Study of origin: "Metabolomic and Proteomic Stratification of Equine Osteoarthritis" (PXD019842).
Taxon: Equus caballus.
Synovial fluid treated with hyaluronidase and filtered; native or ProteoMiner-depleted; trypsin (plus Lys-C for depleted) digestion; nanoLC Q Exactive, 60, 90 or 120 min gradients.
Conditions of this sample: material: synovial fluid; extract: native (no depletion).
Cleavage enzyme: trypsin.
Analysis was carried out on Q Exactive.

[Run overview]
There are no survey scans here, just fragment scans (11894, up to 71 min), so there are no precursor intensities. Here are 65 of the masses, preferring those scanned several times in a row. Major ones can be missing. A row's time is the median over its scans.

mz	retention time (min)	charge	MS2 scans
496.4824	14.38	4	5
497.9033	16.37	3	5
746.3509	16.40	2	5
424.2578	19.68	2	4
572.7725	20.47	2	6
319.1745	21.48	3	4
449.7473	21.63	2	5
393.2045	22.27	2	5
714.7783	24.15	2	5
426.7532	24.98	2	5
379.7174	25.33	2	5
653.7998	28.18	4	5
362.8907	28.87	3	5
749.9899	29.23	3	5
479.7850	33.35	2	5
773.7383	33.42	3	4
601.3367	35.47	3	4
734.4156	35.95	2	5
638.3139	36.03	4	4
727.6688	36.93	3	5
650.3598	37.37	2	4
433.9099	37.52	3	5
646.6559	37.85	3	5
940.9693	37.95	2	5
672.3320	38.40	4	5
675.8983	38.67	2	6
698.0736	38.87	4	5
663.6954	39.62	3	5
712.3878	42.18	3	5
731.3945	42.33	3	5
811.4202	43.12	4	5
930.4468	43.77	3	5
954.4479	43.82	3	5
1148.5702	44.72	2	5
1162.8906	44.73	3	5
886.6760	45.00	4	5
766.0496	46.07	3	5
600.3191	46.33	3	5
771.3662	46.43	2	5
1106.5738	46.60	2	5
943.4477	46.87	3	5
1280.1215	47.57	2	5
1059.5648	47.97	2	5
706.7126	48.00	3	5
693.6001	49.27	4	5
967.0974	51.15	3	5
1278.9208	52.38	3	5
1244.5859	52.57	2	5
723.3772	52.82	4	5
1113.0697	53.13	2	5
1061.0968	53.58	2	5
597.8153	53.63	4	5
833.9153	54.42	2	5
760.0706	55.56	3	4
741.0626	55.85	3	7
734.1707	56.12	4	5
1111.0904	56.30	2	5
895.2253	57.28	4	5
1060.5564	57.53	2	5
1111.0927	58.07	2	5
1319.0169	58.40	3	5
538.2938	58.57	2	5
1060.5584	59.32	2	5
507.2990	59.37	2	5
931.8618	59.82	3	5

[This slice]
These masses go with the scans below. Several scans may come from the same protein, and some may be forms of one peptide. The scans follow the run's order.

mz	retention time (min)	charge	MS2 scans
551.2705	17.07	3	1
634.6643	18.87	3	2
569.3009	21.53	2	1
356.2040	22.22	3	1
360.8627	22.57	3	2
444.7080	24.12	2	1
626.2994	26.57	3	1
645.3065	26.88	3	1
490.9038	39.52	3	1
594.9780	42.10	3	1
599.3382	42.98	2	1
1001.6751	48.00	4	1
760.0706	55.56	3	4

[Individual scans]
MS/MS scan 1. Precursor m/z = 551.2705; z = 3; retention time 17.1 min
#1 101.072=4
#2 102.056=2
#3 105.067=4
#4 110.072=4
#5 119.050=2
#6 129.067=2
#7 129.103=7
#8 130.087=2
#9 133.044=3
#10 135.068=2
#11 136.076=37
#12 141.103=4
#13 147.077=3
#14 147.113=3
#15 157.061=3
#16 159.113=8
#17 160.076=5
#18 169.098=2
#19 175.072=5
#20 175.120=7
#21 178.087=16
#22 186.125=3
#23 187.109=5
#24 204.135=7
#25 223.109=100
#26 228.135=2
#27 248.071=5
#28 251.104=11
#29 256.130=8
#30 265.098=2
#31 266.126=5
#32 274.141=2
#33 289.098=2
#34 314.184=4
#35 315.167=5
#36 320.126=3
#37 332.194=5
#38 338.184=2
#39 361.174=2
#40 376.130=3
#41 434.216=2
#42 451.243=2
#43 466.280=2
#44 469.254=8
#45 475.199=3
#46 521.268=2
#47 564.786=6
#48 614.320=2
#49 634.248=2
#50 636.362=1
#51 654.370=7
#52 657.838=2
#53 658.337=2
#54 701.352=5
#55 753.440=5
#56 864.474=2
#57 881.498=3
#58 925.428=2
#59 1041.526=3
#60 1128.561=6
Labelled peaks: y1 +K at 147.113, y2 +G at 204.135, y3 +Q at 332.194, y4 +H at 469.254, y5 +K(cam) at 654.370, y6 +V at 753.440, y7 +Q at 881.498, y8 +C(cam) at 1041.526, y8²⁺ at 521.268, y9 +S at 1128.561, y9²⁺ at 564.786, y10²⁺ +V at 614.320, y11²⁺ +S at 657.838, y12²⁺ +S at 701.352, b2 +SY at 251.104, y1-H2O at 129.103, y1-NH3 at 130.087, y2-H2O at 186.125, y2-NH3 at 187.109, y3-H2O at 314.184, y3-NH3 at 315.167, y4-H2O at 451.243, y7-NH3 at 864.474, b3-H2O at 320.126, a2 at 223.109, int SS-CO at 147.077, int SS-H2O at 157.061, int SS at 175.072, int QV at 228.135, int SC(cam) at 248.071, int SSV-H2O at 256.130, int HQ at 266.126, int SSV at 274.141, int C(cam)Q at 289.098, int SSVS at 361.174, int SC(cam)Q at 376.130, int VSC(cam)Q at 475.199, Imm-Q at 101.072, Imm-H at 110.072, Imm-C(cam) at 133.044, Imm-Y at 136.076, y11²⁺ iso1 at 658.337
Peptide call: SYSSVSC(cam)QVK(cam)HQGK
Match probability: 90%
Next best: none close

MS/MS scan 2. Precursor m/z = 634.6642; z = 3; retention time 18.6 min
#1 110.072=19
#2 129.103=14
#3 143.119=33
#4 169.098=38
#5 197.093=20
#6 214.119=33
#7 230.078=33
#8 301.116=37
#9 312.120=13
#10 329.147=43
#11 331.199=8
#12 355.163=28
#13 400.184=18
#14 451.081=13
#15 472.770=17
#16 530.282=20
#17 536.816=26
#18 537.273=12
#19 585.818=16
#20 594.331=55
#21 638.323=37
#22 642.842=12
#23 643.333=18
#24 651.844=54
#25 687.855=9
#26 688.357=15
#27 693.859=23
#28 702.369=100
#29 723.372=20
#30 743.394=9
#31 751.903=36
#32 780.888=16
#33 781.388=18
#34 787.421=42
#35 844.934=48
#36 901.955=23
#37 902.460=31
Labelled peaks: y3 +PSK at 331.199, y9²⁺ at 536.816, y10²⁺ +D at 594.331, y11²⁺ +N(deam) at 651.844, y12²⁺ +T at 702.369, y13²⁺ +V at 751.903, y14²⁺ +A at 787.421, y15²⁺ +D at 844.934, y16²⁺ +N at 901.955, b2 +VN at 214.119, b3 +D at 329.147, b4 +A at 400.184, y1-H2O at 129.103, y10-NH3²⁺ at 585.818, y11-H2O²⁺ at 642.842, y11-NH3²⁺ at 643.333, y12-NH3²⁺ at 693.859, y13-NH3²⁺ at 743.394, b2-NH3 at 197.093, b3-NH3 at 312.120, int ND at 230.078, int NDA at 301.116, y16²⁺ iso1 at 902.460
Peptide call: VNDAVTN(deam)DRVQTTRPSK
Match probability: 99%
Next best: none close

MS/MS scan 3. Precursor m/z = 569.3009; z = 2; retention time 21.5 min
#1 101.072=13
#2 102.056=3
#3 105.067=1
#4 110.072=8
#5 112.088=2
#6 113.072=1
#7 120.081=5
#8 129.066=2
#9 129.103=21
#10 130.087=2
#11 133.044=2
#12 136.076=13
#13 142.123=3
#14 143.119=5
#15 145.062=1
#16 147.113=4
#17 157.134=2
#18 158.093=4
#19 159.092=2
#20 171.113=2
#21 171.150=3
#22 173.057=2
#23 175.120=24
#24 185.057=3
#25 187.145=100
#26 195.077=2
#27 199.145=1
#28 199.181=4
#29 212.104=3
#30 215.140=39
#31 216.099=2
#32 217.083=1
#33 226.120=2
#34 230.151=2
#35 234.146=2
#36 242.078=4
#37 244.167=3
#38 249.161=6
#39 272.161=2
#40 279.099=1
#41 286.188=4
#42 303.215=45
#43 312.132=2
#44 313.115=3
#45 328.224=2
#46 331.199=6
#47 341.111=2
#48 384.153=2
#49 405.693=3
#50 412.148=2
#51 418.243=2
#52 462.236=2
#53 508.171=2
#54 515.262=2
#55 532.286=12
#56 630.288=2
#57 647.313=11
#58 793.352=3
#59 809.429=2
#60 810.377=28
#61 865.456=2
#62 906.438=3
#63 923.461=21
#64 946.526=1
Labelled peaks: y1 +R at 175.120, y2 +K at 303.215, y3 +D at 418.243, y5 +GD(cam) at 647.313, y6 +Y at 810.377, y6²⁺ at 405.693, y7 +I at 923.461, y7²⁺ at 462.236, b2 +TL at 215.140, b3 +I at 328.224, y1-NH3 at 158.093, y2-NH3 at 286.188, y5-NH3 at 630.288, y6-NH3 at 793.352, y7-NH3 at 906.438, a2 at 187.145, int YGD(cam)D at 508.171, Imm-R-NH3 at 112.088, Imm-Y at 136.076
Peptide call: TLIYGD(cam)DKR
Match probability: 70%
Next best: none close

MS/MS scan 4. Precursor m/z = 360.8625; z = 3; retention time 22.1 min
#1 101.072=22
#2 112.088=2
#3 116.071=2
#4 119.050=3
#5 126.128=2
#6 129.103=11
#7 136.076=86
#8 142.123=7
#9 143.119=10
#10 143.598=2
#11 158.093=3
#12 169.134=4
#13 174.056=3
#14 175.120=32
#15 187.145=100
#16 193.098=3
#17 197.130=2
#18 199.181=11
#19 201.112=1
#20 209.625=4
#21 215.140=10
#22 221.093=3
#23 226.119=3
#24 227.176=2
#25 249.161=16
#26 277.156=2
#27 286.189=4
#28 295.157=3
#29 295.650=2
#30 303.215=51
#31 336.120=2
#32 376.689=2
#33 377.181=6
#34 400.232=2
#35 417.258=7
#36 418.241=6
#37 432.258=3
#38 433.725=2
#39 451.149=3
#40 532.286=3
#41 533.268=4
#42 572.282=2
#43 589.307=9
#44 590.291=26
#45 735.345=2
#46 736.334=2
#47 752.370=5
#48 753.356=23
Labelled peaks: y1 +R at 175.120, y2 +K at 303.215, y3 +D at 418.241, y3²⁺ at 209.625, y4 +D at 533.268, y5 +G at 590.291, y5²⁺ at 295.650, y6 +Y at 753.356, y6²⁺ at 377.181, y7²⁺ +I at 433.725, b2 +TL at 215.140, y1-NH3 at 158.093, y2-NH3 at 286.189, y2-NH3²⁺ at 143.598, y3-H2O at 400.232, y3-NH3²⁺ at 201.112, y5-H2O at 572.282, y6-H2O at 735.345, y6-NH3 at 736.334, b2-H2O at 197.130, a2 at 187.145, int YG-CO at 193.098, int LI-CO at 199.181, int YG at 221.093, int LI at 227.176, int IY-CO at 249.161, int IY at 277.156, int YGD at 336.120, int YGDD at 451.149, Imm-R-NH3 at 112.088, Imm-Y at 136.076
Peptide call: TLIYGDDKR
Match probability: 99%
Next best: none close

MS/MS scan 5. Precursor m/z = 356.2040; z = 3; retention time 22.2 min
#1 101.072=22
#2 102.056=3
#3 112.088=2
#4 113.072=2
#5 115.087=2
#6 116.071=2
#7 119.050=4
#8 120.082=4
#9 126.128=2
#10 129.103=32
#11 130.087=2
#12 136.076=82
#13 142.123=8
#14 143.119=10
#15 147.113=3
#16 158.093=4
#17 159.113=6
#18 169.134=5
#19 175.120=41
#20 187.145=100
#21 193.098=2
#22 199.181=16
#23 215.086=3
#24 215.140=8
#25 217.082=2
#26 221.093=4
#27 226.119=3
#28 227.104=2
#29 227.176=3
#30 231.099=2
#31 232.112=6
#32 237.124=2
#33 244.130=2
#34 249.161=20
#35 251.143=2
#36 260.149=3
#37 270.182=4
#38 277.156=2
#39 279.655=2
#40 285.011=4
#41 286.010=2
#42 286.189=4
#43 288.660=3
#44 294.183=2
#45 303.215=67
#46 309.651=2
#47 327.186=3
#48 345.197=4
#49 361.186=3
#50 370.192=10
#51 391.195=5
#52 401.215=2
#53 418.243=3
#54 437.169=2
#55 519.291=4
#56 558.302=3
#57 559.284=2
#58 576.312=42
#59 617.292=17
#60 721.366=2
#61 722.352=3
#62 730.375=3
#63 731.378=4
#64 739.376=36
Labelled peaks: y1 +R at 175.120, y2 +K at 303.215, y3 +N(deam) at 418.243, y4 +T at 519.291, y4²⁺ at 260.149, y5 +G at 576.312, y5²⁺ at 288.660, y6 +Y at 739.376, y6²⁺ at 370.192, b2 +TL at 215.140, y1-NH3 at 158.093, y2-NH3 at 286.189, y3-NH3 at 401.215, y4-H2O²⁺ at 251.143, y5-H2O at 558.302, y5-NH3 at 559.284, y5-H2O²⁺ at 279.655, y6-H2O at 721.366, y6-NH3 at 722.352, y6-H2O²⁺ at 361.186, a2 at 187.145, int YG-CO at 193.098, int LI-CO at 199.181, int TN(deam) at 217.082, int YG at 221.093, int LI at 227.176, int N(deam)K at 244.130, int IY-CO at 249.161, int IY at 277.156, int YGTN(deam) at 437.169, Imm-R-NH3 at 112.088, Imm-Y at 136.076
Peptide call: TLIYGTN(deam)KR
Match probability: 99%
Next best: none close

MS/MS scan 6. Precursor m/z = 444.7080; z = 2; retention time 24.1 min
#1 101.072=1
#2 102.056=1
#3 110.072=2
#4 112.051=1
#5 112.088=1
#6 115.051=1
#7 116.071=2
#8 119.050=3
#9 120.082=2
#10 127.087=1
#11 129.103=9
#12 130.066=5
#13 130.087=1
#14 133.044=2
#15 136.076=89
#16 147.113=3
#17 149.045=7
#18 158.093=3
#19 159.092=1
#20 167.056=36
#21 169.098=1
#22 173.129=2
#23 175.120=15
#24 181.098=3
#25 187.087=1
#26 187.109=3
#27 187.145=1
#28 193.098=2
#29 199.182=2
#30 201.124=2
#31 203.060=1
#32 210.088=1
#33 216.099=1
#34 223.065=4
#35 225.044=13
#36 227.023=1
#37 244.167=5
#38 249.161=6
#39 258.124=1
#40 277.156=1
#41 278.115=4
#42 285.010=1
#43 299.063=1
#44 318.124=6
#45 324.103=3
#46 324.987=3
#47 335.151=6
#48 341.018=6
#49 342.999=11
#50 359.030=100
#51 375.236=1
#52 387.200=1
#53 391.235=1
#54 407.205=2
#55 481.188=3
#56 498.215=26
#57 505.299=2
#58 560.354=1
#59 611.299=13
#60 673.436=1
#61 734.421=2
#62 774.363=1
Labelled peaks: y1 +R at 175.120, y2 +C(cam) at 335.151, y3 +Y at 498.215, y4 +I at 611.299, y5 +Y at 774.363, b2 +GG at 115.051, b3 +Y at 278.115, y1-NH3 at 158.093, y2-NH3 at 318.124, y3-NH3 at 481.188, Imm-R-NH3 at 112.088, Imm-C(cam) at 133.044, Imm-Y at 136.076
Peptide call: GGYIYC(cam)R
Match probability: 99%
Next best: none close

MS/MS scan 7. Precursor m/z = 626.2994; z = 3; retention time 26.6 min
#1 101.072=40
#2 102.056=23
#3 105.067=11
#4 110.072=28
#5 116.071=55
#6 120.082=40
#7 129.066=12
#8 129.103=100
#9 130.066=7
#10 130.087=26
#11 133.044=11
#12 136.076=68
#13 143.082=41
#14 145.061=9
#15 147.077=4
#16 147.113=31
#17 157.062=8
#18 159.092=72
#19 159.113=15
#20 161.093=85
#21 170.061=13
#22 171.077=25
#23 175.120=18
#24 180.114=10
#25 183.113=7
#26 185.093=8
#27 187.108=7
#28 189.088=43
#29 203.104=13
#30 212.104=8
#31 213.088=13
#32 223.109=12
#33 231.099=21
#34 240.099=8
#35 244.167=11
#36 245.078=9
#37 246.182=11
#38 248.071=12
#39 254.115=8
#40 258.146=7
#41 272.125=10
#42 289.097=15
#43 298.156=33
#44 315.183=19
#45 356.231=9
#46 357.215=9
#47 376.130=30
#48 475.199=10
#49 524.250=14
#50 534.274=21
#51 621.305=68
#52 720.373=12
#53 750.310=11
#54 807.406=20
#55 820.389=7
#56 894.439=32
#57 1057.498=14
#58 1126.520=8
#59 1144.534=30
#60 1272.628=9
Labelled peaks: y1 +K at 147.113, y2 +V at 246.182, y4 +C(cam)Q at 534.274, y5 +S at 621.305, y6 +V at 720.373, y7 +S at 807.406, y8 +S at 894.439, y9 +Y at 1057.498, y10 +S at 1144.534, y11 +K at 1272.628, b2 +TS at 189.088, b7 at 820.389, y1-H2O at 129.103, y1-NH3 at 130.087, y3-H2O at 356.231, y3-NH3 at 357.215, y10-H2O at 1126.520, b2-H2O at 171.077, b3-H2O at 272.125, a2 at 161.093, int SV-CO at 159.113, int SV at 187.108, int TE-CO at 203.104, int TE-H2O at 213.088, int TE at 231.099, int SC(cam) at 248.071, int C(cam)Q at 289.097, int WK at 315.183, int SC(cam)Q at 376.130, int VSC(cam)Q at 475.199, Imm-Q at 101.072, Imm-E at 102.056, Imm-C(cam) at 133.044, Imm-Y at 136.076, Imm-W at 159.092
Peptide call: TSTEWKSYSSVSC(cam)QVK
Match probability: 99%
Next best: none close

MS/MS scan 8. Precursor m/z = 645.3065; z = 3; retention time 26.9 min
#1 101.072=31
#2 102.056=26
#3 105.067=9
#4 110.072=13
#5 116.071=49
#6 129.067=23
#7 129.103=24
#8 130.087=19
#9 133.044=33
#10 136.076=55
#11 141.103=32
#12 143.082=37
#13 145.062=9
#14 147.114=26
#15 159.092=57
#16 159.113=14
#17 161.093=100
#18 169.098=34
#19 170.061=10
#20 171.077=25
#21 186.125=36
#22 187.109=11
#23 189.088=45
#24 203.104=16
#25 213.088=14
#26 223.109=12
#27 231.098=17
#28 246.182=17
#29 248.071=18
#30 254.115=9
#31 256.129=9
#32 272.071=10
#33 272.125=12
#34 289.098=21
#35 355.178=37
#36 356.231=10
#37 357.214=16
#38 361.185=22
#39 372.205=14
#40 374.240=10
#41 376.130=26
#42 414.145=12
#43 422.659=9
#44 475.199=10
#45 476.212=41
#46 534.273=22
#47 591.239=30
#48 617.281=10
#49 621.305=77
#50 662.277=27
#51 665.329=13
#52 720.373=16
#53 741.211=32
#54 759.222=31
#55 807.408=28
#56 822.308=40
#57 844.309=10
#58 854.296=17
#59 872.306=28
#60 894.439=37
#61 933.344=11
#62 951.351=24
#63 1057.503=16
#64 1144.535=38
Compared with scan 7, this peptide measures about 57.02 Da heavier. Shared peaks include scan 7's y2, y4, y5, y6, y7, y8, y9 and y10.
Labelled peaks: y1 +K at 147.114, y2 +V at 246.182, y3 +Q at 374.240, y4 +C(cam) at 534.273, y5 +S at 621.305, y6 +V at 720.373, y7 +S at 807.408, y8 +S at 894.439, y9 +Y at 1057.503, y10 +S at 1144.535, y11²⁺ +K(cam) at 665.329, b2 +TS at 189.088, y1-H2O at 129.103, y1-NH3 at 130.087, y3-H2O at 356.231, y3-NH3 at 357.214, b2-H2O at 171.077, b3-H2O at 272.125, a2 at 161.093, int SC(cam)Q at 376.130, int VSC(cam)Q at 475.199, Imm-Q at 101.072, Imm-E at 102.056, Imm-C(cam) at 133.044, Imm-Y at 136.076, Imm-W at 159.092
Peptide call: TSTEWK(cam)SYSSVSC(cam)QVK
Match probability: 65%
Next best: TSTE(cam)WKSYSSVSC(cam)QVK (prob. 10%)

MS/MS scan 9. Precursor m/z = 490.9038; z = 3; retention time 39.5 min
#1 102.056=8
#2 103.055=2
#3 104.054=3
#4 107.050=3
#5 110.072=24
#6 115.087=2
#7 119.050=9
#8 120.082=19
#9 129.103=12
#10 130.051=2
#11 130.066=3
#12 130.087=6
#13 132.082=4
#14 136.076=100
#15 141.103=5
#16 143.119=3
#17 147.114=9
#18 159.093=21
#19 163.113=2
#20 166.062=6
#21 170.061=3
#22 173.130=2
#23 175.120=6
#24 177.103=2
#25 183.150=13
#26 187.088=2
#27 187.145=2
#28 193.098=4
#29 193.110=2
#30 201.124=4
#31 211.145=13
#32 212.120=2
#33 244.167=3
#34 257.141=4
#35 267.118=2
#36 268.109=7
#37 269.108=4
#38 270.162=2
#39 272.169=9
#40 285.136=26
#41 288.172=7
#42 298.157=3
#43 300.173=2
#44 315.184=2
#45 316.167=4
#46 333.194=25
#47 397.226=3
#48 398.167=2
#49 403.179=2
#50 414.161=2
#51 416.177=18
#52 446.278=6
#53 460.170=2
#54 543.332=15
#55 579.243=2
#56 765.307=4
Labelled peaks: y1 +K at 147.114, y2 +W at 333.194, y3 +L at 446.278, y4 +P at 543.332, y4²⁺ at 272.169, b2 +FH at 285.136, b3 +M at 416.177, b4 +Y at 579.243, b6 +EG at 765.307, y1-H2O at 129.103, y1-NH3 at 130.087, y2-H2O at 315.184, y2-NH3 at 316.167, b3-H2O at 398.167, a2 at 257.141, int PL-CO at 183.150, int PL at 211.145, int HM at 269.108, int LW at 300.173, int PLW at 397.226, Imm-E at 102.056, Imm-M at 104.054, Imm-H at 110.072, Imm-F at 120.082, Imm-Y at 136.076, Imm-W at 159.093
Peptide call: FHMYEGYPLWK
Match probability: 99%
Next best: none close

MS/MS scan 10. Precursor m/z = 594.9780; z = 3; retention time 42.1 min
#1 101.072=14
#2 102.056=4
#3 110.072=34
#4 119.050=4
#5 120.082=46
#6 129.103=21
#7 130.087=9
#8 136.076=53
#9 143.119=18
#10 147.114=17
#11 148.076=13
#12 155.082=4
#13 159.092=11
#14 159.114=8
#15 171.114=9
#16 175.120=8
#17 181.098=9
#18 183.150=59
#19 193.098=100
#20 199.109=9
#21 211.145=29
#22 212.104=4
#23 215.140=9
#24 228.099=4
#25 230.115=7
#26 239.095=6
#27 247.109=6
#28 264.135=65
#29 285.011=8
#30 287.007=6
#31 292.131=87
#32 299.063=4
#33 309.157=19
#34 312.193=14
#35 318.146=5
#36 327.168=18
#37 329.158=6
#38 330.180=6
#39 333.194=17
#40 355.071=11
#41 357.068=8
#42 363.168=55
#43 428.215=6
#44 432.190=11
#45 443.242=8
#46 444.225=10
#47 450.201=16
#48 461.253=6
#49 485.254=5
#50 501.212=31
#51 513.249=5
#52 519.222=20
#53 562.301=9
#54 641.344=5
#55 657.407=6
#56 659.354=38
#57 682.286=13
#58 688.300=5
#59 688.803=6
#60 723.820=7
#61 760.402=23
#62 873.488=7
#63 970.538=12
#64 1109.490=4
Labelled peaks: y1 +K at 147.114, y2 +W at 333.194, y3 +Q at 461.253, y4 +T at 562.301, y5 +P at 659.354, y5²⁺ at 330.180, y6 +T at 760.402, y7 +L at 873.488, y8 +P at 970.538, b2 +(cam)-YA at 292.131, b3 +A at 363.168, b4 +S at 450.201, y1-H2O at 129.103, y1-NH3 at 130.087, y3-H2O at 443.242, y3-NH3 at 444.225, y5-H2O at 641.344, b4-H2O at 432.190, b5-H2O at 519.222, b6-H2O at 682.286, a1 at 193.098, a2 at 264.135, int TP-CO at 171.114, int TP-H2O at 181.098, int LP-CO at 183.150, int TP at 199.109, int LP at 211.145, int TQ-H2O at 212.104, int LT at 215.140, int TQ at 230.115, int PTQ-H2O at 309.157, int PLT at 312.193, int PTQ at 327.168, int TPTQ at 428.215, int PTQW at 513.249, Imm-Q at 101.072, Imm-Y at 136.076, Imm-W at 159.092
Peptide call: (cam)-YAASSYLPLTPTQWK
Match probability: 75%
Next best: none close

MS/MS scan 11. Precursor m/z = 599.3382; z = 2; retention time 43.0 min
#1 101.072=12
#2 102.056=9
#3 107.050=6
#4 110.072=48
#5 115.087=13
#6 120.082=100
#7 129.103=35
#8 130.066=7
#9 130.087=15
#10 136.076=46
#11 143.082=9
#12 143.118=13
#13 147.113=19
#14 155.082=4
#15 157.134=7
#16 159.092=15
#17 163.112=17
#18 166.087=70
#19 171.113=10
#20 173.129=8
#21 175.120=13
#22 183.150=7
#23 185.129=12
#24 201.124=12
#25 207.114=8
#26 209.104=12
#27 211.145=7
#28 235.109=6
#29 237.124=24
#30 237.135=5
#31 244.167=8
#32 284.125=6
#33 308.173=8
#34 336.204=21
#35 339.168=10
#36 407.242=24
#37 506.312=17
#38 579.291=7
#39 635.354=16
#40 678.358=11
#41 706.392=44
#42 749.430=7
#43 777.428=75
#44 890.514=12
Labelled peaks: y1 +F at 166.087, y2 +A at 237.124, b3 +VVH at 336.204, b4 +A at 407.242, b5 +V at 506.312, b6 +E at 635.354, b7 +A at 706.392, b8 +A at 777.428, b9 +L at 890.514, a8 at 749.430, int AA-CO at 115.087, int AA at 143.082, int AV-CO at 143.118, int AL-CO at 157.134, int AV at 171.113, int AL at 185.129, int HA at 209.104, int VH at 237.135, int VHA at 308.173, Imm-E at 102.056, Imm-H at 110.072, Imm-F at 120.082
Peptide call: VVHAVEAALAAF
Match probability: 99%
Next best: none close

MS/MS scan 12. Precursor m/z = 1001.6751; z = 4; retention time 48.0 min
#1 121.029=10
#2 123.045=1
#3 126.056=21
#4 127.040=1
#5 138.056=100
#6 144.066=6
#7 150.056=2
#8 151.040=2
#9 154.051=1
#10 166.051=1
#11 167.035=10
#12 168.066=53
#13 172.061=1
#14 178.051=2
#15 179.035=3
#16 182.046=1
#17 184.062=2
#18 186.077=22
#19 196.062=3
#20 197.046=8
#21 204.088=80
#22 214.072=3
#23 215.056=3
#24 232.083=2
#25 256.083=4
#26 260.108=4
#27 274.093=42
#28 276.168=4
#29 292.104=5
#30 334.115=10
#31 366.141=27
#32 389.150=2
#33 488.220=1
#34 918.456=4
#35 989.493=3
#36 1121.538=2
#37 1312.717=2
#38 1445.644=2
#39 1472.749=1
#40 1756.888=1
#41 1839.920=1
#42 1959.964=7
Labelled peaks: y2 +TR at 276.168, b2 +VC(cam) at 260.108, b4 +LD at 488.220, b10-H2O at 1121.538, HexNAc fragment oxonium at 138.056, HexNAc fragment oxonium at 144.066, HexNAc-2H2O oxonium at 168.066, HexNAc-H2O oxonium at 186.077, HexNAc oxonium at 204.088, NeuAc-H2O oxonium at 274.093, NeuAc oxonium at 292.104, HexHexNAc oxonium at 366.141, Y0 at 1756.888, Y1 at 1959.964, int C(cam)LD at 389.150
Peptide call: VC(cam)LDC(cam)PLLAPLN(HexNAc5Hex4NeuAc2)DTR via the M+1 peak
Match probability: 90%
Next best: none close

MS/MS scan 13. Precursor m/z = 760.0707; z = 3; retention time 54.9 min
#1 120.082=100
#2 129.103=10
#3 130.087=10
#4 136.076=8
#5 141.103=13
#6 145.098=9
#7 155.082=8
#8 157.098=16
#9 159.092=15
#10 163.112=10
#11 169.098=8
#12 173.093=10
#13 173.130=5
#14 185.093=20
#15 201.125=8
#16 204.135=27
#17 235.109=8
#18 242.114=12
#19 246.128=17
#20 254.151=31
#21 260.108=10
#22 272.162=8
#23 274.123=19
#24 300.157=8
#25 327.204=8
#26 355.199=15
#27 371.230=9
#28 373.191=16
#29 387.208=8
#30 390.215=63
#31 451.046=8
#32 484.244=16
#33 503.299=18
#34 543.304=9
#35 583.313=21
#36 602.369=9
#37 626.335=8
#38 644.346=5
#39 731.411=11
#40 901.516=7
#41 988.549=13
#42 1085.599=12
Labelled peaks: no ion series assigned
Peptide call: unassigned

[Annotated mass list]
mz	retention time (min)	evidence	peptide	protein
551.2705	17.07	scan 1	SYSSVSC(cam)QVK(cam)HQGK	IGL
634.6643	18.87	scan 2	VNDAVTN(deam)DRVQTTRPSK	a variant or close relative of IGL
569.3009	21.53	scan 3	TLIYGD(cam)DKR (uncertain)	IGL (or a close relative), if the peptide is right
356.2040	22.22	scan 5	TLIYGTN(deam)KR	a variant or close relative of IGL
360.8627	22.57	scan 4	TLIYGDDKR	IGL (or a close relative)
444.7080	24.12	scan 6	GGYIYC(cam)R	CFH
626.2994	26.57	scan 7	TSTEWKSYSSVSC(cam)QVK	a variant or close relative of IGL
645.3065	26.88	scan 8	TSTEWK(cam)SYSSVSC(cam)QVK (uncertain)	a variant or close relative of IGL, if the peptide is right
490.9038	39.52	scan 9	FHMYEGYPLWK	Purine nucleoside phosphorylase (F7AZD1)
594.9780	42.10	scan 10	(cam)-YAASSYLPLTPTQWK (uncertain)	a variant or close relative of IGL, if the peptide is right
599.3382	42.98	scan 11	VVHAVEAALAAF	AHSG
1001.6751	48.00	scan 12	VC(cam)LDC(cam)PLLAPLN(HexNAc5Hex4NeuAc2)DTR via the M+1 peak	AHSG
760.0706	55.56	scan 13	unknown	-

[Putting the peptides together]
- Scans 1, 2, 5 and 7: 4 peptides of Immmunoglobulin lambda light chain variable region (IGL, A0A0A1E6K4) or of its close relatives. Scan 8 may belong here too.
- Scans 11 and 12: 2 peptides of Alpha-2-HS-glycoprotein (AHSG, A0A5F5Q0V8). These scans cover residues 144-170 of its 363 residues.